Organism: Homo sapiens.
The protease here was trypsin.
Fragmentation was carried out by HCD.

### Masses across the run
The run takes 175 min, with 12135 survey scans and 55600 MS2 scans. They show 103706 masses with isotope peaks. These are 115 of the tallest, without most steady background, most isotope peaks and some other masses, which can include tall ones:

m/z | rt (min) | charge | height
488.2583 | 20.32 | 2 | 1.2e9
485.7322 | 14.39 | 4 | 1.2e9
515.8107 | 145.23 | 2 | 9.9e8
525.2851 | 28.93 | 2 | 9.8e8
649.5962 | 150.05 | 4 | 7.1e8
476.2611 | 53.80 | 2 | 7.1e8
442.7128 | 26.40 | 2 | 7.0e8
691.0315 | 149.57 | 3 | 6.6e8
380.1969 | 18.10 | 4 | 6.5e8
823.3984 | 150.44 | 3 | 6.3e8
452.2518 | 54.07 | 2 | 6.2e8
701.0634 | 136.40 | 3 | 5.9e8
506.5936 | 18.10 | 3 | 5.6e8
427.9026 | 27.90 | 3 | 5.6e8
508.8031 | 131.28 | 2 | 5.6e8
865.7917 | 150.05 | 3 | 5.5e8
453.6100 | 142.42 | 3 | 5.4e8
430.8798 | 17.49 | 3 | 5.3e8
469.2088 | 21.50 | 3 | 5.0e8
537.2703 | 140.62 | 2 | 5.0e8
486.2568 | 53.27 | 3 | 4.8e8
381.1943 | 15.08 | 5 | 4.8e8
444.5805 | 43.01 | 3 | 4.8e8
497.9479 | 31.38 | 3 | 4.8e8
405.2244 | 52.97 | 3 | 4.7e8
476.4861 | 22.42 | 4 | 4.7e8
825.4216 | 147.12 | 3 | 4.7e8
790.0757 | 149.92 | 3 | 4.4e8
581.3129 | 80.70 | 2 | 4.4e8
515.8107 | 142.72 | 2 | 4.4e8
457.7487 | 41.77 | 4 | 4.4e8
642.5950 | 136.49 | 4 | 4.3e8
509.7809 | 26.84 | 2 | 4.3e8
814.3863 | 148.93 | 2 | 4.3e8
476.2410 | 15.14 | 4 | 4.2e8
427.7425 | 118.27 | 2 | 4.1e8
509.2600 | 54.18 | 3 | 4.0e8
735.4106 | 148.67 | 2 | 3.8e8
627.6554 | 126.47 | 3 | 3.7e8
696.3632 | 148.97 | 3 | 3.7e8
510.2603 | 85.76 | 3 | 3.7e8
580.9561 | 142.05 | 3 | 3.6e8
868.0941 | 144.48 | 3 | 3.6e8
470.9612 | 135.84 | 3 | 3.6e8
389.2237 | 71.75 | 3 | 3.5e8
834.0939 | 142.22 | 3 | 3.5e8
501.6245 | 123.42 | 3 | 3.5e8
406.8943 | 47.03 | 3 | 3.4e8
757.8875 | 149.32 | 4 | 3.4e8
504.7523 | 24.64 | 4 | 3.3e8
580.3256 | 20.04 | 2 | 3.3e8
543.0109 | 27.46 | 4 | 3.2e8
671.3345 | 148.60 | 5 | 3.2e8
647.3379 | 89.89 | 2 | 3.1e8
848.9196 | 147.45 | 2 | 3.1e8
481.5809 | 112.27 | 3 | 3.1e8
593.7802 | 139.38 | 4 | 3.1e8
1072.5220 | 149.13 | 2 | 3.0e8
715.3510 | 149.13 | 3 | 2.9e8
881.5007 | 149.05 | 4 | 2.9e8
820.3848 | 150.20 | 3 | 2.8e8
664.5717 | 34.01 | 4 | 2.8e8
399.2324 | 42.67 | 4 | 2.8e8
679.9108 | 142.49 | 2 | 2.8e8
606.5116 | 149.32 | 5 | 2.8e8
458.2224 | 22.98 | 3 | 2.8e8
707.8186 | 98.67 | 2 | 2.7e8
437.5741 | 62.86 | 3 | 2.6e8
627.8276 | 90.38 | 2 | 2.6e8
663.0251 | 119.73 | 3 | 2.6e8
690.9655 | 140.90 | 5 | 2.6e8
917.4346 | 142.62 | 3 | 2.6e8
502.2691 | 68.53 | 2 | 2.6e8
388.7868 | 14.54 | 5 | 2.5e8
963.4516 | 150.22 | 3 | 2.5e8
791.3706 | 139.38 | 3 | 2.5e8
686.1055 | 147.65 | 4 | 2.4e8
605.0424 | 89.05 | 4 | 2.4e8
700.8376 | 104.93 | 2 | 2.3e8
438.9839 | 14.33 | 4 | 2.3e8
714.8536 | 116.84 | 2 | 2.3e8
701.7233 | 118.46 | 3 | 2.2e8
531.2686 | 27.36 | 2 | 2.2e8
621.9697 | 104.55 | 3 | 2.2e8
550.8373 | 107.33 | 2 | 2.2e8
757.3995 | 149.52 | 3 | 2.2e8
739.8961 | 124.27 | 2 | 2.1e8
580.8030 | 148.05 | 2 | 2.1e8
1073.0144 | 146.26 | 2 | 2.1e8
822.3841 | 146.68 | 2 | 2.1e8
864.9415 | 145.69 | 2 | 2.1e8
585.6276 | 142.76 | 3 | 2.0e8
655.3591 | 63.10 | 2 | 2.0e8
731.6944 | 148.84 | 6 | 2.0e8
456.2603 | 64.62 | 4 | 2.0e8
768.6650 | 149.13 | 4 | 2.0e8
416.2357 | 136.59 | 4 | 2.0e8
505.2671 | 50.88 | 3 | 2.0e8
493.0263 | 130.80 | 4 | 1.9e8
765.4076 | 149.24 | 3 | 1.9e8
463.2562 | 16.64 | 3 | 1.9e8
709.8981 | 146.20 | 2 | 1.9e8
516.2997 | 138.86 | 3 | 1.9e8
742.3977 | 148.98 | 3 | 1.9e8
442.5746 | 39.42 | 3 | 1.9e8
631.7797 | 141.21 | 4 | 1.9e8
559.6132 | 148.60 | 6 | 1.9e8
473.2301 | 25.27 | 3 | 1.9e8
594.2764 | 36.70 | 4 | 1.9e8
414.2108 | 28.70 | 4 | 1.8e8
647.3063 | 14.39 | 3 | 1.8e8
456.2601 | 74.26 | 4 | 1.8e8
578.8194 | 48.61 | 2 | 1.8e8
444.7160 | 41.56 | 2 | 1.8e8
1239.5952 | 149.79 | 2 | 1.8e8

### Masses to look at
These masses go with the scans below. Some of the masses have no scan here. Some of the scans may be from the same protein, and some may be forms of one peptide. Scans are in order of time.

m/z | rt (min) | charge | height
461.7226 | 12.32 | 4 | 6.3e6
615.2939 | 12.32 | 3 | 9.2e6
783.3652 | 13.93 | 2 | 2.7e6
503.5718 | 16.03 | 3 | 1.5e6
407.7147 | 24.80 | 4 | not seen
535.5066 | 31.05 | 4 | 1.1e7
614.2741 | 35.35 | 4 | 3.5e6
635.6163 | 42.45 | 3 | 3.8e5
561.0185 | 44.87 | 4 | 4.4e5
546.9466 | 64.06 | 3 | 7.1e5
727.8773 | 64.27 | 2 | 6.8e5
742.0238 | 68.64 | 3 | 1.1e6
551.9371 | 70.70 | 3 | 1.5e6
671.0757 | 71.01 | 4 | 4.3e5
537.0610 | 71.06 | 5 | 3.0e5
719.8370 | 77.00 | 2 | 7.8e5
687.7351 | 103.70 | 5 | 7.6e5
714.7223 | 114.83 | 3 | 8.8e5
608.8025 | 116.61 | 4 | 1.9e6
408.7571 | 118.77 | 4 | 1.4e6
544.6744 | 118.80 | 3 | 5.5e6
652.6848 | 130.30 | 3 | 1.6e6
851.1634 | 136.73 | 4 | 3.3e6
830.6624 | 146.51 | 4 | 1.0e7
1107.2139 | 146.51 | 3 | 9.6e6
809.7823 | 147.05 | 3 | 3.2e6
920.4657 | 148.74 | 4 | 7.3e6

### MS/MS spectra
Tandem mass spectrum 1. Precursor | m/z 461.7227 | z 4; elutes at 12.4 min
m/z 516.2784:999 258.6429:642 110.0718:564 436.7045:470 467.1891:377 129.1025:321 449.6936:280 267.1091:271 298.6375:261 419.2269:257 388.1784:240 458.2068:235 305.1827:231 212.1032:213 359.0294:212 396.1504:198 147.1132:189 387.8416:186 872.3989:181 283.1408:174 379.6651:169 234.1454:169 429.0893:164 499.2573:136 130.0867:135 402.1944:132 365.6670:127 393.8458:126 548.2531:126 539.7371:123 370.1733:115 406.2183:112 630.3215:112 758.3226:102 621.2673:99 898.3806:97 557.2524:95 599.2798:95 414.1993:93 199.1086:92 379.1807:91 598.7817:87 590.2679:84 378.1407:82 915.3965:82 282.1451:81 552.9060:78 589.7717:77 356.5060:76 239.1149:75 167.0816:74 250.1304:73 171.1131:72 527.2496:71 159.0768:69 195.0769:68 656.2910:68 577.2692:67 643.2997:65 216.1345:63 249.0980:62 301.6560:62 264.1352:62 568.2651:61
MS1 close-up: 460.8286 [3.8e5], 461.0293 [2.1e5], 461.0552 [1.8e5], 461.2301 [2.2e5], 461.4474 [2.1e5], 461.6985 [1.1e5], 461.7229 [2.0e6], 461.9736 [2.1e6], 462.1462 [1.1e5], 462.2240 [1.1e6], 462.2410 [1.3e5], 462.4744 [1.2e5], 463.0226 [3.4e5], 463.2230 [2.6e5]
Interpretation: HEEAPGHR[Deamidated]PTTNPNASK
Conf.: 90%
From: Cysteine and glycine-rich protein 1 (CSRP1, P21291)
Labelled peaks:
110.0718  immonium H
129.1025  y1-H2O
130.0867  y1-NH3
147.1132  y1
159.0768  internal AS
171.1131  internal PT-CO
199.1086  internal PT
212.1032  internal NP
216.1345  y2-H2O
234.1454  y2
239.1149  a2
249.0980  b2-H2O
250.1304  y5-NH3^2+
258.6429  y5^2+
267.1091  b2
283.1408  internal PNA
305.1827  y3
370.1733  internal PNAS
378.1407  b3-H2O
379.6651  b7^2+
396.1504  b3
402.1944  y4-NH3
414.1993  internal PTTN
419.2269  y4
449.6936  b8-NH3^2+
458.2068  b8^2+
467.1891  b4
516.2784  y5
548.2531  b10-H2O^2+
557.2524  b10^2+
598.7817  b11-H2O^2+
599.2798  b11-H2O^2+ M+1
621.2673  b6
630.3215  y6
656.2910  b12-NH3^2+
758.3226  b7
898.3806  b8-NH3

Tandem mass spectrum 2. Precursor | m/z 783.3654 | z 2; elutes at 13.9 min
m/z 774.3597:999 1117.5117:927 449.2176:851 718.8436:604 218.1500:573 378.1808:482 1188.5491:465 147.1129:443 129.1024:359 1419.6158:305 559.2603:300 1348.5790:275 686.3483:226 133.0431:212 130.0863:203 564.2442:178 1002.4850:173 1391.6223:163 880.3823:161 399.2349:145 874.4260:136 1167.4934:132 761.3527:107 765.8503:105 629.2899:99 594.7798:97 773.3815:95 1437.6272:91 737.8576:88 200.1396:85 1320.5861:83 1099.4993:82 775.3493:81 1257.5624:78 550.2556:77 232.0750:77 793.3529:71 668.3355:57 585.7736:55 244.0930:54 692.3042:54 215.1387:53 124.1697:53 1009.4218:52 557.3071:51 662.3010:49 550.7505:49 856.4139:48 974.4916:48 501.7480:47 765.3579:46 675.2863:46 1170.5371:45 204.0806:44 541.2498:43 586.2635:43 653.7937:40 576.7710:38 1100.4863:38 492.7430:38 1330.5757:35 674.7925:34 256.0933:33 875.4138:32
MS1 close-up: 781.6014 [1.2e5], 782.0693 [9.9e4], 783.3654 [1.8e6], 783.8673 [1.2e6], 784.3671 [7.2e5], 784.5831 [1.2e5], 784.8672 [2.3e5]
Interpretation: ELRGTESTQDAC[Carbamidomethyl]AK
Conf.: 99%
From: Ankyrin repeat and sterile alpha motif domain-containing protein 1B (ANKS1B, Q7Z6G8)
Labelled peaks:
129.1024  y1-H2O
130.0863  y1-NH3
133.0431  immonium C(cam)
147.1129  y1
200.1396  y2-H2O
204.0806  internal AC[Carbamidomethyl]-CO
215.1387  a2
218.1500  y2
232.0750  internal AC[Carbamidomethyl]
244.0930  internal QD
378.1808  y3
399.2349  b3
449.2176  y4
492.7430  b9-H2O^2+
501.7480  b9^2+
550.2556  b10-H2O^2+
550.7505  b10-NH3^2+
557.3071  b5
559.2603  b10^2+
564.2442  y5
585.7736  b11-H2O^2+
586.2635  b11-NH3^2+
594.7798  b11^2+
653.7937  y12-NH3^2+
662.3010  y12^2+
668.3355  b6-H2O
674.7925  b12^2+
686.3483  b6
692.3042  y6
718.8436  y13^2+
773.3815  b7
774.3597  precursor-H2O^2+
793.3529  y7
856.4139  b8-H2O
874.4260  b8
880.3823  y8
974.4916  a9
1002.4850  b9
1009.4218  y9
1099.4993  b10-H2O
1100.4863  b10-NH3
1117.5117  b10
1167.4934  y11
1170.5371  b11-H2O
1188.5491  b11
1320.5861  a12
1330.5757  b12-H2O
1348.5790  b12
1391.6223  a13
1419.6158  b13

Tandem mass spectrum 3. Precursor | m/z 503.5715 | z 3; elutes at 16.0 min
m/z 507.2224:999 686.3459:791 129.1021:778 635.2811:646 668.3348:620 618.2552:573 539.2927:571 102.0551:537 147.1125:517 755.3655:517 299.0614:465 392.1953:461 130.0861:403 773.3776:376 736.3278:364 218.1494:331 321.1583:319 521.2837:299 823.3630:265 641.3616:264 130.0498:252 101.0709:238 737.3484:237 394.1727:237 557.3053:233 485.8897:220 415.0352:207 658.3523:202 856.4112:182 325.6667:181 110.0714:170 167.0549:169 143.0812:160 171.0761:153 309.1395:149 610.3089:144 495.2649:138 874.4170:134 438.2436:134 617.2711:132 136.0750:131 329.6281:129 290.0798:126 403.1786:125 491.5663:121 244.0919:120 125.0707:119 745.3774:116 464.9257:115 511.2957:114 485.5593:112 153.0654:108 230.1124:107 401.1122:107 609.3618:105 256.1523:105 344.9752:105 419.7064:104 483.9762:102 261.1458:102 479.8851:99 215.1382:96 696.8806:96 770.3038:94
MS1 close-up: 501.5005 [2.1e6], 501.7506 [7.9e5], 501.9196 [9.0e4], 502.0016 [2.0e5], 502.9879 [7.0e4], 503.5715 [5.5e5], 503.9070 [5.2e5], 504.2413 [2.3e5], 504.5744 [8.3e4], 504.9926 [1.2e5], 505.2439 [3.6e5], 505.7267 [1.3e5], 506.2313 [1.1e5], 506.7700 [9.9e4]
Against scan 2, this peptide measures about 57.02 Da lighter. Recurring here: scan 2's b5, b6, b7, b8, y1 and y2. Moved by the same mass: that scan's y3 to 321.1583, y4 to 392.1953, y5 to 507.2224, y6 to 635.2811, y7 to 736.3278.
Interpretation: ELRGTESTQDACAK
Conf.: 99%
From: Ankyrin repeat and sterile alpha motif domain-containing protein 1B (ANKS1B, Q7Z6G8)
Labelled peaks:
101.0709  immonium Q
102.0551  a1
129.1021  y1-H2O
130.0861  y1-NH3
147.1125  y1
215.1382  a2
218.1494  y2
230.1124  internal TQ
244.0919  internal QD
290.0798  internal DAC
309.1395  y6-H2O^2+
321.1583  y3
392.1953  y4
403.1786  y8-H2O^2+
438.2436  b4-H2O
507.2224  y5
539.2927  b5-H2O
557.3053  b5
617.2711  y6-H2O
618.2552  y6-NH3
635.2811  y6
658.3523  a6
668.3348  b6-H2O
686.3459  b6
736.3278  y7
745.3774  a7
755.3655  b7-H2O
773.3776  b7
823.3630  y8
856.4112  b8-H2O
874.4170  b8

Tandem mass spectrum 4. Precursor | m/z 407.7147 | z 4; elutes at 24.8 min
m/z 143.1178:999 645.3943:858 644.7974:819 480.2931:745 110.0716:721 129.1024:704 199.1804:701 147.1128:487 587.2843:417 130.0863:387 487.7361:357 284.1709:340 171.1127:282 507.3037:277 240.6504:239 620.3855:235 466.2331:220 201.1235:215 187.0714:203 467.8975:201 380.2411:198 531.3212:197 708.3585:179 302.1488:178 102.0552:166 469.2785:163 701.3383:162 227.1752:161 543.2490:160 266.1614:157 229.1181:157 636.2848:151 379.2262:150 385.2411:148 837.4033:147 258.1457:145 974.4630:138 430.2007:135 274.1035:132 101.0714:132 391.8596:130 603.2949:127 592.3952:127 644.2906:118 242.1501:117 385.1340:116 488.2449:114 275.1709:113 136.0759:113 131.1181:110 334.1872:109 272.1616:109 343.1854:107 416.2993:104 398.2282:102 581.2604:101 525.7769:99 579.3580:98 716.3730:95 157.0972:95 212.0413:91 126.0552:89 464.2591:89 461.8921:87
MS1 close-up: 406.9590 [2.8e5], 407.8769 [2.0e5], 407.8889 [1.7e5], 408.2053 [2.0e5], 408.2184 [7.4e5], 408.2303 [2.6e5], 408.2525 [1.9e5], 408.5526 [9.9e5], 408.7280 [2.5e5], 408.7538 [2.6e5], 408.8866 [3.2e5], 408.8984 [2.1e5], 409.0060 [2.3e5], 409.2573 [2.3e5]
Interpretation: ILLDAQHESGRSSSK
Conf.: 99%
From: BCL2/adenovirus E1B 19 kDa protein-interacting protein 3 (BNIP3, Q12983)
Labelled peaks:
101.0714  immonium Q
102.0552  immonium E
110.0716  immonium H
129.1024  y1-H2O
130.0863  y1-NH3
147.1128  y1
199.1804  a2
227.1752  b2
274.1035  internal ESG
391.8596  y11^3+
430.2007  y12^3+
467.8975  y13^3+
487.7361  y9^2+
543.2490  y10-NH3^2+
587.2843  y11^2+
636.2848  y12-NH3^2+
644.7974  y12^2+
701.3383  y13^2+
708.3585  y7
837.4033  y8
974.4630  y9

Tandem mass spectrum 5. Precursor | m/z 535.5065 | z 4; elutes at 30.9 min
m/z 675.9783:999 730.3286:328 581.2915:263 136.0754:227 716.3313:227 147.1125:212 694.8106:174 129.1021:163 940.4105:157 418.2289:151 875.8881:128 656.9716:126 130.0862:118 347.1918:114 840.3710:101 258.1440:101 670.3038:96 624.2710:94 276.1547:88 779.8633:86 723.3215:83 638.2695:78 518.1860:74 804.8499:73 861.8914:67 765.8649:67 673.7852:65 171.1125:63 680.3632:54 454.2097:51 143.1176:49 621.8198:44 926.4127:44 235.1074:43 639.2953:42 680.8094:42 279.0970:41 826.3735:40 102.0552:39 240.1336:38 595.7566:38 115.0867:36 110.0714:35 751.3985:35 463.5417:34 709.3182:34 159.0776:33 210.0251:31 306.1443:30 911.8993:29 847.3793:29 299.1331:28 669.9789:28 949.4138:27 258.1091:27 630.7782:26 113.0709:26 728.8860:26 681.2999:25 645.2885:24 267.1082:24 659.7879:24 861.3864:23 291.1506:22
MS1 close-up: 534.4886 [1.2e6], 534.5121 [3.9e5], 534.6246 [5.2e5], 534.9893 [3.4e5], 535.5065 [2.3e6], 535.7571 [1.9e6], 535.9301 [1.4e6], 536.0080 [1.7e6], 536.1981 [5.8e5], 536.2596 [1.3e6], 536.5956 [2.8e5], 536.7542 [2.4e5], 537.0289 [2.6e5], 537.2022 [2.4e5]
Interpretation: IGGSERC[Carbamidomethyl]PRC[Carbamidomethyl]SQAVYAAEK
Conf.: 99%
From: Cysteine and glycine-rich protein 1 (CSRP1, P21291)
Labelled peaks:
102.0552  immonium E
129.1021  y1-H2O
130.0862  y1-NH3
136.0754  immonium Y
143.1176  a2
147.1125  y1
171.1125  b2
235.1074  internal YA
258.1440  y2-H2O
276.1547  y2
291.1506  y5^2+
306.1443  internal YAA
347.1918  y3
418.2289  y4
463.5417  b12^3+
581.2915  y5
630.7782  b11^2+
656.9716  y17^3+
675.9783  y18^3+
680.3632  y6
694.8106  b12^2+
730.3286  b13^2+
751.3985  y7
779.8633  b14^2+
840.3710  b8-NH3
861.3864  b15^2+

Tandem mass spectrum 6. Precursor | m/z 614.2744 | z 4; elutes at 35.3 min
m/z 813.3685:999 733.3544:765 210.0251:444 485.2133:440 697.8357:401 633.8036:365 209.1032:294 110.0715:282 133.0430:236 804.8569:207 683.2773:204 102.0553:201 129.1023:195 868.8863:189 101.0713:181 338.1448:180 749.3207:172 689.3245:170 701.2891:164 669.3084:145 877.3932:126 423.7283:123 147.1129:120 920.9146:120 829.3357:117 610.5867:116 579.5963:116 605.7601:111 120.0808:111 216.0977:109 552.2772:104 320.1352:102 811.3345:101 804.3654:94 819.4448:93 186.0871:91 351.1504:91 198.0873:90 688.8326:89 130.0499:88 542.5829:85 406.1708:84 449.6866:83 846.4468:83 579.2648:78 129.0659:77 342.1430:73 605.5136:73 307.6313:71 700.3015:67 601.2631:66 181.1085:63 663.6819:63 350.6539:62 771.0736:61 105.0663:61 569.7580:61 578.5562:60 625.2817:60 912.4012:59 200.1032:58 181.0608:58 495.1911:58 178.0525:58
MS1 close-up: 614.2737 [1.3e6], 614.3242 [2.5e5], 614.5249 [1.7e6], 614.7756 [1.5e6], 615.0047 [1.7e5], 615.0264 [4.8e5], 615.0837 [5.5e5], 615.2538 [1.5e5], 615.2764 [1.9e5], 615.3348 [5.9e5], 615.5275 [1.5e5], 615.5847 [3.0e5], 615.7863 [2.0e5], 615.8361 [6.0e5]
Interpretation: HAEFESQC[Carbamidomethyl]AQYAADRREEEK
Conf.: 99%
From: Neurobeachin (NBEA, Q8NFP9)
Labelled peaks:
101.0713  immonium Q
102.0553  immonium E
110.0715  immonium H
120.0808  immonium F
129.1023  y1-H2O
133.0430  immonium C(cam)
147.1129  y1
181.1085  a2
198.0873  internal SQ-H2O
200.1032  internal AQ
209.1032  b2
216.0977  internal SQ
307.6313  b5^2+
320.1352  b3-H2O
338.1448  b3
342.1430  b6-H2O^2+
351.1504  b6^2+
406.1708  b7-H2O^2+
423.7283  y6^2+
485.2133  b4
495.1911  b8^2+
542.5829  y13^3+
552.2772  y9^2+
633.8036  y10^2+
683.2773  b6-H2O
688.8326  y11-H2O^2+
689.3245  y11-NH3^2+
697.8357  y11^2+
701.2891  b6
733.3544  y12^2+
749.3207  y18^3+
804.3654  y13-H2O^2+
804.8569  y13-NH3^2+
811.3345  b7-H2O
813.3685  y13^2+
829.3357  b7
846.4468  y6
868.8863  y14-NH3^2+
877.3932  y14^2+
912.4012  y15-NH3^2+
920.9146  y15^2+

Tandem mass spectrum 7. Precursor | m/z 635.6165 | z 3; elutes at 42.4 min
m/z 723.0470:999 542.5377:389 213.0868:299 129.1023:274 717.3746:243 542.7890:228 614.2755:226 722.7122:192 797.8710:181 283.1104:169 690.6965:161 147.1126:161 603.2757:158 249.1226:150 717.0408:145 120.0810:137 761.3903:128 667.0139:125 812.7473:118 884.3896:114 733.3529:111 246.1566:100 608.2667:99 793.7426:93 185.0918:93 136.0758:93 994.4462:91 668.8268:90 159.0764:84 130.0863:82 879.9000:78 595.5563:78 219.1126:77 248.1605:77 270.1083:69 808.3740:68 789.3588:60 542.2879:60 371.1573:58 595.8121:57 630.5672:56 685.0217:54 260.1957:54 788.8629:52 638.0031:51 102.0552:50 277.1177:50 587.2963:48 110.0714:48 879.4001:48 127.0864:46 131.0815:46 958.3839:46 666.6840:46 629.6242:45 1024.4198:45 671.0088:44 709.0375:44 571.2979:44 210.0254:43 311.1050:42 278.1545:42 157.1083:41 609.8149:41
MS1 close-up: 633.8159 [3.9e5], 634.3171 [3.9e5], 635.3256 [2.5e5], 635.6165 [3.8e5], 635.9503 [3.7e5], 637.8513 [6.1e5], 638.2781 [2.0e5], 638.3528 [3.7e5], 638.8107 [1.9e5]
Interpretation: M[Oxidation]YEEYQRQEEENIK
Conf.: 99%
From: Neurobeachin (NBEA, Q8NFP9)
Labelled peaks:
102.0552  immonium E
129.1023  y1-H2O
130.0863  y1-NH3
136.0758  immonium Y
147.1126  y1
260.1957  y2
283.1104  a2
311.1050  b2
587.2963  y9^2+
668.8268  y10^2+
733.3529  y11^2+
788.8629  y12-H2O^2+
789.3588  y12-NH3^2+
797.8710  y12^2+
879.4001  y13^2+
879.9000  y13^2+ M+1

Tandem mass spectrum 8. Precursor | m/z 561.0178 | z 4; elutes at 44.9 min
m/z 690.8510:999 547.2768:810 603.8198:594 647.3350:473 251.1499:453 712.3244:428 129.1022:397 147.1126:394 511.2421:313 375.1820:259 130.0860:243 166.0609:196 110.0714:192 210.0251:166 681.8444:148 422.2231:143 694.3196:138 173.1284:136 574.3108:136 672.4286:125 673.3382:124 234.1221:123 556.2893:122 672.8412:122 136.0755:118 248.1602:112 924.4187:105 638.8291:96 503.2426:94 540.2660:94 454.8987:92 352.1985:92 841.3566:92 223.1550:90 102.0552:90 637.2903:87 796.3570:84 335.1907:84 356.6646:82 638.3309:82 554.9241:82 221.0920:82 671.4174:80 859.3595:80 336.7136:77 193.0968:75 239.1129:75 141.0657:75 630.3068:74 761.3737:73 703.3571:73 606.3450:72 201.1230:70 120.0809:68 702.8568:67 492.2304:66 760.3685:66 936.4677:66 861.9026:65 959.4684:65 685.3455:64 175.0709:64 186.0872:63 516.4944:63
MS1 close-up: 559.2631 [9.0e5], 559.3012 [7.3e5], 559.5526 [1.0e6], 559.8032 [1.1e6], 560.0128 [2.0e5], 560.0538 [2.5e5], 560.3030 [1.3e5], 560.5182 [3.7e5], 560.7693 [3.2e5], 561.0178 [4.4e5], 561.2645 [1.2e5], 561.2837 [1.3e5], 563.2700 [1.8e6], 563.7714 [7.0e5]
Interpretation: IHTTSDGM[Oxidation]SSISERDLASSTK selected as M+2
Conf.: 99%
From: Neurobeachin (NBEA, Q8NFP9)
Labelled peaks:
102.0552  immonium E
110.0714  immonium H
129.1022  y1-H2O
130.0860  y1-NH3
147.1126  y1
173.1284  internal SI-CO
175.0709  internal SS
201.1230  internal SI
223.1550  a2
239.1129  internal HT
248.1602  y2
251.1499  b2
335.1907  y3
352.1985  b3
356.6646  b7^2+
422.2231  y4
547.2768  y10^2+
603.8198  y11^2+
606.3450  y6
637.2903  b6-H2O
638.3309  y12-H2O^2+
638.8291  y12-H2O^2+ M+1
647.3350  y12^2+
681.8444  y13-H2O^2+
690.8510  y13^2+
694.3196  b7-H2O
703.3571  y7-H2O
712.3244  b7
841.3566  b8-H2O
859.3595  b8

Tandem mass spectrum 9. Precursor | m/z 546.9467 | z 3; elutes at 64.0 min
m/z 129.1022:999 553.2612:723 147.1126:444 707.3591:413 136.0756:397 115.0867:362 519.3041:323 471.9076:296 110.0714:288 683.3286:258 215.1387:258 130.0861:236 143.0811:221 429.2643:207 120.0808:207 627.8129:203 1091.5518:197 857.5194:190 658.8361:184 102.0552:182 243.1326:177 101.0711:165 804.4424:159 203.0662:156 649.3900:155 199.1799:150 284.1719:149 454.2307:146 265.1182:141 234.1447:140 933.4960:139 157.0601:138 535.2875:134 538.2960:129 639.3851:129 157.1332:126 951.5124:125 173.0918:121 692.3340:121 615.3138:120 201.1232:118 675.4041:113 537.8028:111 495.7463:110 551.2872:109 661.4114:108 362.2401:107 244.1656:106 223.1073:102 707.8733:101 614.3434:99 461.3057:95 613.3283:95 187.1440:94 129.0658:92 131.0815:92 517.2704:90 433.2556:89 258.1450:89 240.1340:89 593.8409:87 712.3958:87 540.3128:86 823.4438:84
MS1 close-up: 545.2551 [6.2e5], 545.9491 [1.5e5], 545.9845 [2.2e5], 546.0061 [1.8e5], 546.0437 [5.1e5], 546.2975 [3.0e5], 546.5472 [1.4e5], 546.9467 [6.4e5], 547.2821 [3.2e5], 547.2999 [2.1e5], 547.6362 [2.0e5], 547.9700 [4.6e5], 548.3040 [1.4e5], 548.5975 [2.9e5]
Interpretation: AAIEYGTEEDVVKSK
Conf.: 99%
From: Neurobeachin (NBEA, Q8NFP9)
Labelled peaks:
102.0552  immonium E
115.0867  a2
129.1022  y1-H2O
130.0861  y1-NH3
136.0756  immonium Y
143.0811  b2
147.1126  y1
234.1447  y2
362.2401  y3
461.3057  y4
627.8129  y11^2+
675.4041  y6
683.3286  y12-H2O^2+
692.3340  y12^2+
804.4424  y7
933.4960  y8
1091.5518  y10

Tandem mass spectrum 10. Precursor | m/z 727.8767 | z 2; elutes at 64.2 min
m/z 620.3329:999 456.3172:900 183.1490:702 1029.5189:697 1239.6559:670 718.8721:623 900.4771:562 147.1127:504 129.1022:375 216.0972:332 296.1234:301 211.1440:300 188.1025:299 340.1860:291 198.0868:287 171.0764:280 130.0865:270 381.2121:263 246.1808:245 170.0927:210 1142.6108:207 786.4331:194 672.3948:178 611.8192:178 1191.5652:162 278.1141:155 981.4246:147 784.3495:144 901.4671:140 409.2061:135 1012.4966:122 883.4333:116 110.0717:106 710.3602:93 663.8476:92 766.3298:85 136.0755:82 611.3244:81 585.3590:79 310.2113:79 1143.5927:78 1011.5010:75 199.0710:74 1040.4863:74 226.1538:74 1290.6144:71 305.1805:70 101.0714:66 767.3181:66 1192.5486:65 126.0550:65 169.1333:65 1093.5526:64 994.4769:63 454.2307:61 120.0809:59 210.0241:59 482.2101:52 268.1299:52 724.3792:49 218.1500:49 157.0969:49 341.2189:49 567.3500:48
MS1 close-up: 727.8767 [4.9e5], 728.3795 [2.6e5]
Interpretation: QSPIENNSEPLVK
Conf.: 99%
From: Ankyrin repeat and sterile alpha motif domain-containing protein 1B (ANKS1B, Q7Z6G8)
Labelled peaks:
101.0714  a1
129.1022  y1-H2O
130.0865  y1-NH3
147.1127  y1
183.1490  internal PI-CO
188.1025  a2
198.0868  b2-H2O
199.0710  b2-NH3
211.1440  internal PI
216.0972  b2
246.1808  y2
296.1234  b3-NH3
310.2113  internal PLV
340.1860  internal PIE
409.2061  b4-NH3
454.2307  internal PIEN
456.3172  y4
567.3500  y5-H2O
585.3590  y5
611.3244  y11-H2O^2+
611.8192  y11-NH3^2+
620.3329  y11^2+
663.8476  y12^2+
672.3948  y6
718.8721  precursor-H2O^2+
766.3298  b7-NH3
786.4331  y7
900.4771  y8
981.4246  b9-H2O
1011.5010  y9-H2O
1012.4966  y9-NH3
1029.5189  y9
1142.6108  y10
1191.5652  b11-H2O
1192.5486  b11-NH3
1239.6559  y11

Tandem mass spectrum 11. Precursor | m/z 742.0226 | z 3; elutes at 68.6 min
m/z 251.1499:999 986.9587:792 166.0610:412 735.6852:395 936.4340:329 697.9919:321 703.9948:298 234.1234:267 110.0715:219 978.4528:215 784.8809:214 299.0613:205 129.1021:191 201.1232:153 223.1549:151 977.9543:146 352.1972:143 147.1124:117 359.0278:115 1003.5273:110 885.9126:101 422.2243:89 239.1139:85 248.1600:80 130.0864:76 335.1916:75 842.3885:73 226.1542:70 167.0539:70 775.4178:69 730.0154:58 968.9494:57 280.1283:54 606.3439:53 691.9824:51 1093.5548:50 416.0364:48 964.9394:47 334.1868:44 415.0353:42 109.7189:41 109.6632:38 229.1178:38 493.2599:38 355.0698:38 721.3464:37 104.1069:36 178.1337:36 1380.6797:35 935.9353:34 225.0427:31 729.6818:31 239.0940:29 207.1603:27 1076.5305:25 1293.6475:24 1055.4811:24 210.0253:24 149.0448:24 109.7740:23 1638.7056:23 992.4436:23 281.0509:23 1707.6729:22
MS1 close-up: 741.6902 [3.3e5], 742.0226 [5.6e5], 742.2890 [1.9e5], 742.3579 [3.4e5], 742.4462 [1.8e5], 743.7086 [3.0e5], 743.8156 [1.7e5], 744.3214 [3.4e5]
Interpretation: IHTTSDGMSSISERDLASSTK selected as M+1
Conf.: 99%
From: Neurobeachin (NBEA, Q8NFP9)
Labelled peaks:
110.0715  immonium H
129.1021  y1-H2O
130.0864  y1-NH3
147.1124  y1
201.1232  internal SI
223.1549  a2
229.1178  internal DL
239.1139  internal HT
248.1600  y2
251.1499  b2
334.1868  b3-H2O
335.1916  y3
352.1972  b3
422.2243  y4
493.2599  y5
606.3439  y6
703.9948  y20^3+
735.6852  precursor-H2O^3+
784.8809  y15^2+
842.3885  y16^2+
885.9126  y17^2+
935.9353  b18-H2O^2+
936.4340  y18^2+
977.9543  y19-H2O^2+
978.4528  y19-NH3^2+
986.9587  y19^2+
1055.4811  y20^2+
1093.5548  y10

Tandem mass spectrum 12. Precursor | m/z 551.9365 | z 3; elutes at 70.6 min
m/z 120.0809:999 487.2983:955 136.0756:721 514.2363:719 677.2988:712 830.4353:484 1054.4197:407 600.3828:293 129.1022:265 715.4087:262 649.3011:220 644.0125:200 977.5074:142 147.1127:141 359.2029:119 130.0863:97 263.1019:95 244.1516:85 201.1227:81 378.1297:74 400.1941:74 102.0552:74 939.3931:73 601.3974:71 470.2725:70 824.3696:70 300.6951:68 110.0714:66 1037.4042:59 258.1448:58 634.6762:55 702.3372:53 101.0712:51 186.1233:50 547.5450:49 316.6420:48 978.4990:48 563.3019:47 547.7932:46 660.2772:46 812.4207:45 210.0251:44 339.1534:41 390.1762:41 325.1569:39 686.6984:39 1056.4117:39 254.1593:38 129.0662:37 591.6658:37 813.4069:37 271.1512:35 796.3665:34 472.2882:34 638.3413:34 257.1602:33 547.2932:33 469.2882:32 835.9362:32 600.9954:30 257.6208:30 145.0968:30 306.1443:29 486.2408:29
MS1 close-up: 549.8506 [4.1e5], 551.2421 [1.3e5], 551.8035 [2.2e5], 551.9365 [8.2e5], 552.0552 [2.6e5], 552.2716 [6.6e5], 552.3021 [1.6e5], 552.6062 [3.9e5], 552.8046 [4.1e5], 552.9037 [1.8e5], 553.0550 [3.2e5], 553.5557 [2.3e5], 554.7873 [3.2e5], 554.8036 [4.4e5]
Interpretation: RNENYFDDIPRSK
Conf.: 99%
From: Ankyrin repeat and sterile alpha motif domain-containing protein 1B (ANKS1B, Q7Z6G8)
Labelled peaks:
102.0552  immonium E
120.0809  immonium F
129.1022  y1-H2O
130.0863  y1-NH3
136.0756  immonium Y
147.1127  y1
244.1516  y4^2+
254.1593  internal PR
257.6208  b4^2+
263.1019  internal FD
271.1512  b2
300.6951  y5^2+
339.1534  b5^2+
378.1297  internal FDD
400.1941  b3
469.2882  y4-H2O
470.2725  y4-NH3
486.2408  a4
487.2983  y4
514.2363  b4
600.3828  y5
649.3011  a5
660.2772  b5-NH3
677.2988  b5
715.4087  y6
812.4207  y7-H2O
813.4069  y7-NH3
824.3696  b6
830.4353  y7
939.3931  b7
977.5074  y8
1037.4042  b8-NH3
1054.4197  b8

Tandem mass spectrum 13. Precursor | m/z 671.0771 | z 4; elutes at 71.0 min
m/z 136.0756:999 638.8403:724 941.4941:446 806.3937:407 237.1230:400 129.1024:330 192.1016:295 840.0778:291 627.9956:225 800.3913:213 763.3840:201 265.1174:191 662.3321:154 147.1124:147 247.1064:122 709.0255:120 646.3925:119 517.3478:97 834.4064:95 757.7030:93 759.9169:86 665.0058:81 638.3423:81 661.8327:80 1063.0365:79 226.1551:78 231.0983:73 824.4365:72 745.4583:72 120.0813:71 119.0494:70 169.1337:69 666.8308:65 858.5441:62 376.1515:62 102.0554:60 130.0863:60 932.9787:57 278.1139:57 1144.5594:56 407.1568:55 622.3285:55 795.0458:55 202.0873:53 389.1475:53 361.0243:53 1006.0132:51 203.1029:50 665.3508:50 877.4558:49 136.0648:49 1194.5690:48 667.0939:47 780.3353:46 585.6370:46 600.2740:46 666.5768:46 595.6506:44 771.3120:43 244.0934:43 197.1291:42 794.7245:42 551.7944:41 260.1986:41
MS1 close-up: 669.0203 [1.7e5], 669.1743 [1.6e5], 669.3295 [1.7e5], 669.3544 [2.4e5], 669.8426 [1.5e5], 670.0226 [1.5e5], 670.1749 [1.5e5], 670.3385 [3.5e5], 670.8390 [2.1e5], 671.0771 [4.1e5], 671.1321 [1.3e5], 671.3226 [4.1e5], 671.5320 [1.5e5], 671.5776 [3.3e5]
Interpretation: YTEYNEPHESRTNSDIVETLRK
Conf.: 99%
From: Myocyte-specific enhancer factor 2C (MEF2C, Q06413) (or a close relative)
Labelled peaks:
102.0554  immonium E
129.1024  y1-H2O
130.0863  y1-NH3
136.0756  immonium Y
147.1124  y1
203.1029  internal TE-CO
231.0983  internal TE
237.1230  a2
244.0934  internal NE
247.1064  b2-H2O
265.1174  b2
278.1139  internal YN
376.1515  b3-H2O
389.1475  internal EYN-H2O
407.1568  internal EYN
517.3478  y4
595.6506  y15^3+
627.9956  y16^3+
638.3423  y11^2+
646.3925  y5
666.5768  precursor-H2O^4+
666.8308  precursor-NH3^4+
709.0255  y18^3+
745.4583  y6
759.9169  y13^2+
763.3840  y19^3+
806.3937  y20^3+
824.4365  y14^2+
840.0778  y21^3+
858.5441  y7
932.9787  y16-NH3^2+
941.4941  y16^2+
1006.0132  y17^2+
1063.0365  y18^2+
1144.5594  y19^2+

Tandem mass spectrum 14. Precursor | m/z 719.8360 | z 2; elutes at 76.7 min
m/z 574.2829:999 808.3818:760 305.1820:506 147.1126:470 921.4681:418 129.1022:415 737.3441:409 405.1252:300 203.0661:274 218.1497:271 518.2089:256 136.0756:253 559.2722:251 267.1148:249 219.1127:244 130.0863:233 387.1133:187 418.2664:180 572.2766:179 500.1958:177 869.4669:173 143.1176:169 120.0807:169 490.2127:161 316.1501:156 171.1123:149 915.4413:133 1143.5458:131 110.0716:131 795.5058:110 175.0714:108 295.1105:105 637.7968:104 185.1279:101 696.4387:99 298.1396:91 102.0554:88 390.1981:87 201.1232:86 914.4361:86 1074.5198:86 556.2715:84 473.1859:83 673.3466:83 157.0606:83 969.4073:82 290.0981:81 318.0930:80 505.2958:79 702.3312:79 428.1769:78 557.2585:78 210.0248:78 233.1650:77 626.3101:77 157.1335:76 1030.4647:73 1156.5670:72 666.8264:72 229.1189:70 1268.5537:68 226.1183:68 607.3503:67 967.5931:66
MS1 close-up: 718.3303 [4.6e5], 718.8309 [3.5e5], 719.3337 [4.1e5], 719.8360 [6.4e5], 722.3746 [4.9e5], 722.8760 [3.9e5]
Interpretation: SDSDLIAYPSNEK
Conf.: 99%
From: Ankyrin repeat and sterile alpha motif domain-containing protein 1B (ANKS1B, Q7Z6G8)
Labelled peaks:
102.0554  immonium E
129.1022  y1-H2O
130.0863  y1-NH3
136.0756  immonium Y
147.1126  y1
157.1335  internal IA-CO
175.0714  a2
185.1279  internal IA
201.1232  internal DL-CO
203.0661  b2
229.1189  internal DL
290.0981  b3
298.1396  internal SDL-H2O
316.1501  internal SDL
318.0930  internal DSD
387.1133  b4-H2O
390.1981  y3
405.1252  b4
428.1769  internal PSNE
490.2127  a5
500.1958  b5-H2O
518.2089  b5
556.2715  y5-H2O
557.2585  y5-NH3
574.2829  y5
702.3312  b7
737.3441  y6
808.3818  y7
921.4681  y8

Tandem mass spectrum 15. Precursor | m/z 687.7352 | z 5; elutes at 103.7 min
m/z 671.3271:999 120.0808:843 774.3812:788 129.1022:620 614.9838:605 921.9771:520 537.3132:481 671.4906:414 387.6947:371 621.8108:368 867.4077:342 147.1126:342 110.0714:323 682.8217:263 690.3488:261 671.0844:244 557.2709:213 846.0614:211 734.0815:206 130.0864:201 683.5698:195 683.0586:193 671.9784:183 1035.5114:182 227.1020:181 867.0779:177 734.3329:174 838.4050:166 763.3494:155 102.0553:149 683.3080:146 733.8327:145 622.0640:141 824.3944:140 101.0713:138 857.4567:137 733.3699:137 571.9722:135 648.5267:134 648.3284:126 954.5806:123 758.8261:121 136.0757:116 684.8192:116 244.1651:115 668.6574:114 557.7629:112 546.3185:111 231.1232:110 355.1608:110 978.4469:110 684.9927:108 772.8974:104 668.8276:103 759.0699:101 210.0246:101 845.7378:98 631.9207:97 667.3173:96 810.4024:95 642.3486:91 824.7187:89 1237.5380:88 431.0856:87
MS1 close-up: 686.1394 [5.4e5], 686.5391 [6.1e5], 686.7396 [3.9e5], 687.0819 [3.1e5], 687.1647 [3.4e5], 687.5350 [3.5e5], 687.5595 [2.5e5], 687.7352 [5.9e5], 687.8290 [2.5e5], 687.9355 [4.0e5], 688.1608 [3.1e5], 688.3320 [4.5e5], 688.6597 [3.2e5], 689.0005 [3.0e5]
Interpretation: REYKPKPREPFDLGEPEQSN[Deamidated]GGFPC[Carbamidomethyl]TTAPK selected as M+1
Conf.: 90%
From: Endophilin-A2 (SH3GL1, Q99961)
Labelled peaks:
101.0713  immonium Q
102.0553  immonium E
120.0808  immonium F
129.1022  y1-H2O
130.0864  y1-NH3
136.0757  immonium Y
147.1126  y1
244.1651  y2
355.1608  internal PEQ
387.6947  y7^2+
571.9722  b14^3+
614.9838  b15^3+
683.3080  y13^2+
690.3488  b17^3+
774.3812  y7
838.4050  b22^3+
857.4567  b14^2+
921.9771  b15^2+

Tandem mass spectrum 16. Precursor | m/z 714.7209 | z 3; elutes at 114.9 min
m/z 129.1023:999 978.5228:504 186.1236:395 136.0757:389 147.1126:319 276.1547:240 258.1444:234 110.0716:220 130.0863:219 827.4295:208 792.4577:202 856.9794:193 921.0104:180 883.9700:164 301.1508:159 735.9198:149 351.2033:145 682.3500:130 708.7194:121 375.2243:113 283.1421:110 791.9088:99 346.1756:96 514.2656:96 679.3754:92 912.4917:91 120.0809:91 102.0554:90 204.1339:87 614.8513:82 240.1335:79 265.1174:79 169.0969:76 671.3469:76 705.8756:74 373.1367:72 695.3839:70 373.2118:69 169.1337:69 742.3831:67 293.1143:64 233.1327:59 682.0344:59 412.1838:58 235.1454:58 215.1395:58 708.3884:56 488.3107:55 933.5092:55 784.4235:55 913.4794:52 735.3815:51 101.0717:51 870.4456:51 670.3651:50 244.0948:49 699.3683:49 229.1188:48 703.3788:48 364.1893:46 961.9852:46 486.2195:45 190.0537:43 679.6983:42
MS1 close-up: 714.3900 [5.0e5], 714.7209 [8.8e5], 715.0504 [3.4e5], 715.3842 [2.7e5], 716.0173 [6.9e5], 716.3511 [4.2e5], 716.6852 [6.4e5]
Interpretation: GKDQELLEAARTGNVALVEK selected as M+1
Conf.: 99%
From: Ankyrin repeat and sterile alpha motif domain-containing protein 1B (ANKS1B, Q7Z6G8)
Labelled peaks:
101.0717  immonium Q
102.0554  immonium E
129.1023  y1-H2O
130.0863  y1-NH3
147.1126  y1
169.0969  b2-NH3
186.1236  b2
229.1188  internal VE
244.0948  internal DQ
258.1444  y2-H2O
276.1547  y2
283.1421  b3-H2O
301.1508  b3
373.1367  internal DQE
375.2243  y3
412.1838  b4-NH3
486.2195  internal DQEL
488.3107  y4
614.8513  y12^2+
670.3651  y13-H2O^2+
671.3469  b6
679.3754  y13^2+
695.3839  y19^3+
708.3884  precursor-H2O^3+
708.7194  precursor-NH3^3+
735.9198  y14^2+
742.3831  b14^2+
784.4235  b7
791.9088  b15^2+
792.4577  y15^2+
827.4295  b16^2+
856.9794  y16^2+
883.9700  b17^2+
912.4917  y17-NH3^2+
921.0104  y17^2+
933.5092  b18^2+
978.5228  y18^2+

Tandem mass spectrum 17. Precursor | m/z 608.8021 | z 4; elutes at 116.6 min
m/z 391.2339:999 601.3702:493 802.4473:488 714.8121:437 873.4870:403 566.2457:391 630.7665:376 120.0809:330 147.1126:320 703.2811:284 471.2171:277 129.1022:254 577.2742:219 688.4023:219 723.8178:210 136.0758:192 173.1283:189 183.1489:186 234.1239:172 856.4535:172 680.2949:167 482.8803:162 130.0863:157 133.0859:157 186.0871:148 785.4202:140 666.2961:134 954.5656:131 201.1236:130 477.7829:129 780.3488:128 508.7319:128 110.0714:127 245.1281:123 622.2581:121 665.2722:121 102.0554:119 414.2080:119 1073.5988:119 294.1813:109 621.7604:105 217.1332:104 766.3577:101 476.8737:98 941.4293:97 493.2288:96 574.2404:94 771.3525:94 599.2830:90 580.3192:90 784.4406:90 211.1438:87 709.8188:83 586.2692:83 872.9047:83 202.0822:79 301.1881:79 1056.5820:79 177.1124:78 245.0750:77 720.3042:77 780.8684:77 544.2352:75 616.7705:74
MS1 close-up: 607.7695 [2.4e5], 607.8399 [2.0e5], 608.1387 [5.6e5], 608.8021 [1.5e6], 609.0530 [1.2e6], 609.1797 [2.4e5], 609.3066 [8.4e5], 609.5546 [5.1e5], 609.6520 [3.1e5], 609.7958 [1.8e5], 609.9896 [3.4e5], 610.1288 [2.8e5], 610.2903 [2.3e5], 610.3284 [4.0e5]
Interpretation: REQC[Carbamidomethyl]EKGQDEVSLANSPLPFK
Conf.: 99%
From: Ankyrin repeat and sterile alpha motif domain-containing protein 1B (ANKS1B, Q7Z6G8)
Labelled peaks:
102.0554  immonium E
120.0809  immonium F
129.1022  y1-H2O
130.0863  y1-NH3
147.1126  y1
173.1283  internal SL-CO
183.1489  internal PL-CO
186.0871  internal GQ
201.1236  internal SL
202.0822  internal NS
211.1438  internal PL
217.1332  internal PF-CO
245.0750  internal DE
245.1281  internal PF
294.1813  y2
301.1881  y5^2+
391.2339  y3
414.2080  b3
482.8803  b12^3+
508.7319  b8^2+
566.2457  b9^2+
574.2404  b4
601.3702  y5
621.7604  b10-H2O^2+
622.2581  b10-NH3^2+
630.7665  b10^2+
680.2949  b11^2+
688.4023  y6
703.2811  b5
714.8121  b12-H2O^2+
723.8178  b12^2+
771.3525  b13-H2O^2+
784.4406  y7-H2O
785.4202  y7-NH3
802.4473  y7
856.4535  y8-NH3
872.9047  b15^2+
873.4870  y8
1073.5988  y10

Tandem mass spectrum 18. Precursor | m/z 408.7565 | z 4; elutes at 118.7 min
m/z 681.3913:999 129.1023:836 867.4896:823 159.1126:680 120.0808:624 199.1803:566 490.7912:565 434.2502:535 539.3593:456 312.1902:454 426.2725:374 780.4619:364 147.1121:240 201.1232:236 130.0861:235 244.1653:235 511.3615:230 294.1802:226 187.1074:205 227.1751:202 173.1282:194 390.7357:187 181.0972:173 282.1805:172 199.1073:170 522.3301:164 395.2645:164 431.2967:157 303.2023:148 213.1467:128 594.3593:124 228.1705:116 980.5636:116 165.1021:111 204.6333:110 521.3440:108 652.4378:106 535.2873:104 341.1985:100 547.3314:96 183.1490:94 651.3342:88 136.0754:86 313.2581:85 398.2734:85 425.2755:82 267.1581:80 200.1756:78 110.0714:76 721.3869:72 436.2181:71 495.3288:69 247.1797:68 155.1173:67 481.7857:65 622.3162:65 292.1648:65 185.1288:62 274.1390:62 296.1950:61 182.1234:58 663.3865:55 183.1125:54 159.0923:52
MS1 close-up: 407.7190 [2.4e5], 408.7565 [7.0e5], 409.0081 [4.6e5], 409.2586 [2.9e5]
Interpretation: KVPTIILSVSYKGVK
Conf.: 99%
From: Ankyrin repeat and sterile alpha motif domain-containing protein 1B (ANKS1B, Q7Z6G8)
Labelled peaks:
129.1023  y1-H2O
130.0861  y1-NH3
136.0754  immonium Y
147.1121  y1
159.1126  internal SV-CO
173.1282  internal LS-CO
181.0972  internal PT-H2O
183.1125  internal LS-H2O
187.1074  internal SV
199.1073  internal PT
199.1803  internal II-CO
200.1756  a2
201.1232  internal LS
204.6333  b4-H2O^2+
227.1751  internal II
228.1705  b2
274.1390  internal SVS
292.1648  internal YK
294.1802  internal PTI-H2O
303.2023  y3
312.1902  internal PTI
341.1985  y6^2+
390.7357  y7^2+
398.2734  a4
425.2755  internal PTII
426.2725  b4
431.2967  y4
434.2502  y8^2+
436.2181  internal SYKG
481.7857  y9-H2O^2+
490.7912  y9^2+
511.3615  a5
521.3440  b5-H2O
522.3301  b5-NH3
539.3593  b5
547.3314  y10^2+
594.3593  y5
652.4378  b6
663.3865  y6-H2O
681.3913  y6
780.4619  y7
867.4896  y8
980.5636  y9

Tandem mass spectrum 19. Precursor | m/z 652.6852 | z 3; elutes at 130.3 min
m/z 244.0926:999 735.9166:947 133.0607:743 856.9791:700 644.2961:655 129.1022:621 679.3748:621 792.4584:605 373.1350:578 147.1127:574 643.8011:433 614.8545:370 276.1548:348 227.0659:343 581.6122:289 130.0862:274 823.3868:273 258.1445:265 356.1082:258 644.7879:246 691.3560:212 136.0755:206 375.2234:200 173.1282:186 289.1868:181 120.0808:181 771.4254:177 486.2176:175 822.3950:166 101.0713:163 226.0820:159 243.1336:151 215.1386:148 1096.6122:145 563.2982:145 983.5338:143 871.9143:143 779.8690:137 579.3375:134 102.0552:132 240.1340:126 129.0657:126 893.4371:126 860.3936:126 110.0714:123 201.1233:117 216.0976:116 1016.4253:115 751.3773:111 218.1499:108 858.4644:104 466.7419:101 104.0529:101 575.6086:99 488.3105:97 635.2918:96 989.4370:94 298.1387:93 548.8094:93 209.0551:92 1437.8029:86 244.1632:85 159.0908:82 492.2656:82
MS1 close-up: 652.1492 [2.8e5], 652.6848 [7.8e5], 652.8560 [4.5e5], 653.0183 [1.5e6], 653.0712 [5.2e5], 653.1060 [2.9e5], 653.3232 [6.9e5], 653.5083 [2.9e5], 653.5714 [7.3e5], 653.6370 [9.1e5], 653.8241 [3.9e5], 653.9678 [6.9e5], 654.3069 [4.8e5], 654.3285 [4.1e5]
Interpretation: DQELLEAARTGNVALVEK
Conf.: 99%
From: Ankyrin repeat and sterile alpha motif domain-containing protein 1B (ANKS1B, Q7Z6G8)
Labelled peaks:
101.0713  immonium Q
102.0552  immonium E
129.1022  y1-H2O
130.0862  y1-NH3
147.1127  y1
215.1386  internal EL-CO
216.0976  a2
226.0820  b2-H2O
227.0659  b2-NH3
243.1336  internal EL
244.0926  b2
258.1445  y2-H2O
276.1548  y2
356.1082  b3-NH3
373.1350  b3
375.2234  y3
486.2176  b4
488.3105  y4
579.3375  y11^2+
614.8545  y12^2+
679.3748  y13^2+
735.9166  y14^2+
792.4584  y15^2+
856.9791  y16^2+

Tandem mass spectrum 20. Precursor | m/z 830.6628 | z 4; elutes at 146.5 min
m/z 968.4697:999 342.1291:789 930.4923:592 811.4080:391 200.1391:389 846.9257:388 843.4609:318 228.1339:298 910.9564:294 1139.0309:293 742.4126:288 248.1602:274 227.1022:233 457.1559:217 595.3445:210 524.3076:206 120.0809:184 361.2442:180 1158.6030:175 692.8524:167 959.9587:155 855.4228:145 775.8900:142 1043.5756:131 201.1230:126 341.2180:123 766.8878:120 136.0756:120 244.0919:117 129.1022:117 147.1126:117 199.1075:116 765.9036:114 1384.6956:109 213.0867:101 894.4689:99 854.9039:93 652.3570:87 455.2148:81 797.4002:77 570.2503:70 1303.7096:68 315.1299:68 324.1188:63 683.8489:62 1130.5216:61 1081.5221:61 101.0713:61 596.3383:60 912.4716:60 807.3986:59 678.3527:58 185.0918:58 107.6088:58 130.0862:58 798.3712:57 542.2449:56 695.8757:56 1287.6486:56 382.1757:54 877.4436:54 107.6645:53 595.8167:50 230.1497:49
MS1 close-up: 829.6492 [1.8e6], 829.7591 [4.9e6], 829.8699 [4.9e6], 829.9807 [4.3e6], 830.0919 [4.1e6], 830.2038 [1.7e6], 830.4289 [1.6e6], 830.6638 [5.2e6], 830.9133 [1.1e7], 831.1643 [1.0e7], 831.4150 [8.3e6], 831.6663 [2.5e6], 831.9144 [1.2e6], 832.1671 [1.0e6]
Interpretation: NIIAEHEIRNISC[Carbamidomethyl]AAQDPEDLSTFAYITK
Conf.: 99%
From: Ankyrin repeat and sterile alpha motif domain-containing protein 1B (ANKS1B, Q7Z6G8)
Labelled peaks:
101.0713  immonium Q
120.0809  immonium F
129.1022  y1-H2O
130.0862  y1-NH3
136.0756  immonium Y
147.1126  y1
185.0918  internal DP-CO
199.1075  internal PE-CO
200.1391  a2
201.1230  internal IS
213.0867  internal DP
227.1022  internal PE
228.1339  b2
230.1497  y2-H2O
244.0919  internal QD
248.1602  y2
315.1299  internal AQD
324.1188  internal DPE-H2O
341.2180  b3
342.1291  internal DPE
361.2442  y3
382.1757  internal FAY
455.2148  internal PEDL
457.1559  internal DPED
524.3076  y4
542.2449  internal PEDLS
595.3445  y5
595.8167  b10^2+
652.3570  b11^2+
678.3527  b6
683.8489  y12-H2O^2+
692.8524  y12^2+
695.8757  b12^2+
742.4126  y6
766.8878  b13-H2O^2+
775.8900  b13^2+
807.3986  b7
811.4080  b14^2+
843.4609  y7
846.9257  b15^2+
910.9564  b16^2+
930.4923  y8
959.9587  b17-NH3^2+
968.4697  b17^2+
1043.5756  y9
1081.5221  b19^2+
1130.5216  b20-NH3^2+
1139.0309  b20^2+
1158.6030  y10
1287.6486  y11
1303.7096  b11
1384.6956  y12

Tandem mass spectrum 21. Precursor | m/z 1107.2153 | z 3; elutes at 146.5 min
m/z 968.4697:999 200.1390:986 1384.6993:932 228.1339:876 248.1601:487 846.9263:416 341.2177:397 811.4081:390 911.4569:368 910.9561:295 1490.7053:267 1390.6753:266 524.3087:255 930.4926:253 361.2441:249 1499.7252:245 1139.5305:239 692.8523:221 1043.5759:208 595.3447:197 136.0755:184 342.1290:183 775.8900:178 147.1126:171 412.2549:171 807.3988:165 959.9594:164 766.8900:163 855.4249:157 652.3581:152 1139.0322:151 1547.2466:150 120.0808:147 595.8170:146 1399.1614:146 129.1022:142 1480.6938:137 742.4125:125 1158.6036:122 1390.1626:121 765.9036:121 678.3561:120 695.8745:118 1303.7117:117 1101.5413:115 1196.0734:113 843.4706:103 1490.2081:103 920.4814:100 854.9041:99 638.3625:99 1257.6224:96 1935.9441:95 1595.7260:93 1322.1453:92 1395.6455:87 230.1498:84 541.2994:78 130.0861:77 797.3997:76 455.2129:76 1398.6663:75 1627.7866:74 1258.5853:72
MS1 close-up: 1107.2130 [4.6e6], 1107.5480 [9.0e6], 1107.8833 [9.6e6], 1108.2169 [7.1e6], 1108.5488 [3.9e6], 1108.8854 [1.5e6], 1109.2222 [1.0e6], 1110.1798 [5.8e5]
Same neutral mass as scan 20, in a different charge state and at about the same time. The peaks in common include that scan's y4, y5, y6, y8, y9, y10, y12 and y12^2+.
Interpretation: NIIAEHEIRNISC[Carbamidomethyl]AAQDPEDLSTFAYITK
Conf.: 99%
From: Ankyrin repeat and sterile alpha motif domain-containing protein 1B (ANKS1B, Q7Z6G8)
Labelled peaks:
120.0808  immonium F
129.1022  y1-H2O
130.0861  y1-NH3
136.0755  immonium Y
147.1126  y1
200.1390  a2
228.1339  b2
230.1498  y2-H2O
248.1601  y2
341.2177  b3
342.1290  internal DPE
361.2441  y3
412.2549  b4
455.2129  internal PEDL
524.3087  y4
541.2994  b5
595.3447  y5
595.8170  b10^2+
652.3581  b11^2+
678.3561  b6
692.8523  y12^2+
695.8745  b12^2+
742.4125  y6
766.8900  b13-H2O^2+
775.8900  b13^2+
807.3988  b7
811.4081  b14^2+
846.9263  b15^2+
910.9561  b16^2+
911.4569  b16^2+ M+1
920.4814  b8
930.4926  y8
959.9594  b17-NH3^2+
968.4697  b17^2+
1043.5759  y9
1101.5413  precursor-NH3^3+
1139.0322  b20^2+
1139.5305  b20^2+ M+1
1158.6036  y10
1303.7117  b11
1384.6993  y12
1390.1626  y24^2+
1390.6753  y24^2+ M+1
1398.6663  b25^2+
1399.1614  b25^2+ M+1
1490.2081  y26^2+
1490.7053  y26^2+ M+1
1499.7252  y13
1627.7866  y14
1935.9441  b17

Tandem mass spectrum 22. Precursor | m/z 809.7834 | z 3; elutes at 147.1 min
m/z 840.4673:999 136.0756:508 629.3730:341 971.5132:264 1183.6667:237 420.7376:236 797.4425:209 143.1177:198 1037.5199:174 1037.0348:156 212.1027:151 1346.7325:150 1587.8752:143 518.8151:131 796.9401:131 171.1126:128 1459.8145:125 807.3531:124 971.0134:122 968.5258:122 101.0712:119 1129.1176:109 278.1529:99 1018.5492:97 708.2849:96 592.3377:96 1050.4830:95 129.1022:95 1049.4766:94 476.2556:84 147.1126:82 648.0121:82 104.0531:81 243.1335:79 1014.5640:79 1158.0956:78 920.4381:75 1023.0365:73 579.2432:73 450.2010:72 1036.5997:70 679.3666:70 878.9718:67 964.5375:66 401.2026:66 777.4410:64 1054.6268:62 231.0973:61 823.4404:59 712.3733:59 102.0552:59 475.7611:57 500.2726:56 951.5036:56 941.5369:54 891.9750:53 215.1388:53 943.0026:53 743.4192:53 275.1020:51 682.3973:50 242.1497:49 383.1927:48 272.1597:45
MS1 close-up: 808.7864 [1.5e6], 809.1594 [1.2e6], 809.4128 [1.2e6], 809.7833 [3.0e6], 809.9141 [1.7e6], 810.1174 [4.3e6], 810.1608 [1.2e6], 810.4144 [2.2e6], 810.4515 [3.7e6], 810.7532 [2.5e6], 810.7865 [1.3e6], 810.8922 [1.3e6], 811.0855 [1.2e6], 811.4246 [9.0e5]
Interpretation: AVTEVLARTIEYLQPNPASRAK
Conf.: 99%
From: Endophilin-A2 (SH3GL1, Q99961)
Labelled peaks:
101.0712  immonium Q
102.0552  immonium E
129.1022  y1-H2O
136.0756  immonium Y
143.1177  a2
147.1126  y1
171.1126  b2
212.1027  internal PN
215.1388  internal TI
231.0973  internal TE
242.1497  internal LQ
243.1335  internal IE
272.1597  b3
383.1927  b4-H2O
401.2026  b4
420.7376  y8^2+
475.7611  y9-H2O^2+
476.2556  y9-NH3^2+
500.2726  b5
518.8151  b10-H2O^2+
592.3377  b11^2+
629.3730  y6
743.4192  y7
823.4404  y8-NH3
840.4673  y8
941.5369  b9
951.5036  y9-NH3
964.5375  y17^2+
968.5258  y9
1018.5492  b19-H2O^2+
1054.6268  b10
1129.1176  y20^2+
1183.6667  b11
1346.7325  b12
1459.8145  b13
1587.8752  b14

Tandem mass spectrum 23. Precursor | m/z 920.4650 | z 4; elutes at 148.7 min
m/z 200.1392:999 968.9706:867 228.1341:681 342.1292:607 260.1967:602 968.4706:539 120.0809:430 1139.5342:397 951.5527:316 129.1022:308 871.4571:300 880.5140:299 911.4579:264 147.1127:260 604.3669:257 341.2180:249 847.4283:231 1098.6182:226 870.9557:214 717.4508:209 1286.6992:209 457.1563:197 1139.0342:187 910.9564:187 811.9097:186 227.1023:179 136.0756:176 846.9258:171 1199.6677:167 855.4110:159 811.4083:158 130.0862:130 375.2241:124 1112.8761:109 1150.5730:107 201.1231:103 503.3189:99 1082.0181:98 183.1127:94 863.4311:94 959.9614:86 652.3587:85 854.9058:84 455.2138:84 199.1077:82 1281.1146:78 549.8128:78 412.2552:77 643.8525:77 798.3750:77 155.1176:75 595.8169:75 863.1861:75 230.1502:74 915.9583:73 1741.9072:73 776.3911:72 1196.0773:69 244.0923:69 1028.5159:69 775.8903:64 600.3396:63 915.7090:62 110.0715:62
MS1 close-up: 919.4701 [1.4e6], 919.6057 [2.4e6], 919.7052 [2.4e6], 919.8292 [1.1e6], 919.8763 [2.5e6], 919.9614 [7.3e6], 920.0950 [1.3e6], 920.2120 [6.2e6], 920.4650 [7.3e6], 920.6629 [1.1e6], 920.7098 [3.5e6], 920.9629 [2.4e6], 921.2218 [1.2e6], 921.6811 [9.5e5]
Interpretation: NIIAEHEIRNISC[Carbamidomethyl]AAQDPEDLSTFAYITKDLK selected as M+3
Conf.: 98%
From: Ankyrin repeat and sterile alpha motif domain-containing protein 1B (ANKS1B, Q7Z6G8)
Labelled peaks:
110.0715  immonium H
120.0809  immonium F
129.1022  y1-H2O
130.0862  y1-NH3
136.0756  immonium Y
147.1127  y1
183.1127  internal IS-H2O
199.1077  internal PE-CO
200.1392  a2
201.1231  internal IS
227.1023  internal PE
228.1341  b2
230.1502  internal TK
244.0923  internal QD
260.1967  y2
341.2180  b3
342.1292  internal DPE
375.2241  y3
412.2552  b4
455.2138  internal PEDL
457.1563  internal DPED
503.3189  y4
549.8128  y9^2+
595.8169  b10^2+
600.3396  y10^2+
604.3669  y5
643.8525  y11^2+
652.3587  b11^2+
717.4508  y6
775.8903  b13^2+
776.3911  b13^2+ M+1
811.4083  b14^2+
811.9097  b14^2+ M+1
846.9258  b15^2+
847.4283  b15^2+ M+1
870.9557  y15^2+
871.4571  y15^2+ M+1
880.5140  y7
910.9564  b16^2+
911.4579  b16^2+ M+1
951.5527  y8
959.9614  b17-NH3^2+
968.4706  b17^2+
968.9706  b17^2+ M+1
1098.6182  y9
1139.0342  b20^2+
1139.5342  b20^2+ M+1
1199.6677  y10
1286.6992  y11

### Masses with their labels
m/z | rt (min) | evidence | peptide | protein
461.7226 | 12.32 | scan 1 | HEEAPGHR[Deamidated]PTTNPNASK | CSRP1
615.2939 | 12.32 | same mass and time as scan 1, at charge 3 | HEEAPGHR[Deamidated]PTTNPNASK | CSRP1
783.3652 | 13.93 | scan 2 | ELRGTESTQDAC[Carbamidomethyl]AK | ANKS1B
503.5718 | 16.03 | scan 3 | ELRGTESTQDACAK | ANKS1B
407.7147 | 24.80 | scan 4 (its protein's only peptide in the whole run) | ILLDAQHESGRSSSK | BNIP3 (rests on one peptide)
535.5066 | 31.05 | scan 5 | IGGSERC[Carbamidomethyl]PRC[Carbamidomethyl]SQAVYAAEK | CSRP1
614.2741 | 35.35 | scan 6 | HAEFESQC[Carbamidomethyl]AQYAADRREEEK | NBEA
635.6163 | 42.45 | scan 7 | M[Oxidation]YEEYQRQEEENIK | NBEA
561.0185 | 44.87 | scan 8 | IHTTSDGM[Oxidation]SSISERDLASSTK selected as M+2 | NBEA
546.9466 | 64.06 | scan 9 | AAIEYGTEEDVVKSK | NBEA
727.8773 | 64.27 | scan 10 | QSPIENNSEPLVK | ANKS1B
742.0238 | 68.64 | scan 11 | IHTTSDGMSSISERDLASSTK selected as M+1 | NBEA
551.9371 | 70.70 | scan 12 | RNENYFDDIPRSK | ANKS1B
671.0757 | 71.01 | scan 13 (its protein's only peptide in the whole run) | YTEYNEPHESRTNSDIVETLRK | MEF2C (or a close relative) (rests on one peptide)
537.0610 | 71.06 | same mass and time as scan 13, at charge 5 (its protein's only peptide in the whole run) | YTEYNEPHESRTNSDIVETLRK | MEF2C (or a close relative) (rests on one peptide)
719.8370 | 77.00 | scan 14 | SDSDLIAYPSNEK | ANKS1B
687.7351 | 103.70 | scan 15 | REYKPKPREPFDLGEPEQSN[Deamidated]GGFPC[Carbamidomethyl]TTAPK selected as M+1 | SH3GL1
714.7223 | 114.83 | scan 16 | GKDQELLEAARTGNVALVEK selected as M+1 | ANKS1B
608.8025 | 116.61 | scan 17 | REQC[Carbamidomethyl]EKGQDEVSLANSPLPFK | ANKS1B
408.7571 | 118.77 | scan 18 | KVPTIILSVSYKGVK | ANKS1B
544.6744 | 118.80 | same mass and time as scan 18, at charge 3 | KVPTIILSVSYKGVK | ANKS1B
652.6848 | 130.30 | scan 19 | DQELLEAARTGNVALVEK | ANKS1B
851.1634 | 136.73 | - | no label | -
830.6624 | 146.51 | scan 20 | NIIAEHEIRNISC[Carbamidomethyl]AAQDPEDLSTFAYITK | ANKS1B
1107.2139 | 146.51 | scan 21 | NIIAEHEIRNISC[Carbamidomethyl]AAQDPEDLSTFAYITK | ANKS1B
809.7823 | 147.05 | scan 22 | AVTEVLARTIEYLQPNPASRAK | SH3GL1
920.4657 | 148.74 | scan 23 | NIIAEHEIRNISC[Carbamidomethyl]AAQDPEDLSTFAYITKDLK selected as M+3 | ANKS1B

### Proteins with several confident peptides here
- Scans 1 and 5: 2 peptides of Cysteine and glycine-rich protein 1 (CSRP1, P21291). These scans cover residues 92-108 and 113-131 of its 193 residues.
- Scans 2, 3, 10, 12, 14, 16, 17, 18, 19, 20, 21 and 23: 10 peptides of Ankyrin repeat and sterile alpha motif domain-containing protein 1B (ANKS1B, Q7Z6G8). These scans cover residues 2-21, 629-662, 738-750, 1003-1015, 1074-1087, 1101-1115 and 1123-1154 of its 1248 residues.
- Scans 6, 7, 8, 9 and 11: 4 peptides of Neurobeachin (NBEA, Q8NFP9). These scans cover residues 961-974, 1210-1230, 2000-2019 and 2097-2111 of its 2946 residues.
- Scans 15 and 22: 2 peptides of Endophilin-A2 (SH3GL1, Q99961). These scans cover residues 46-67 and 253-282 of its 368 residues.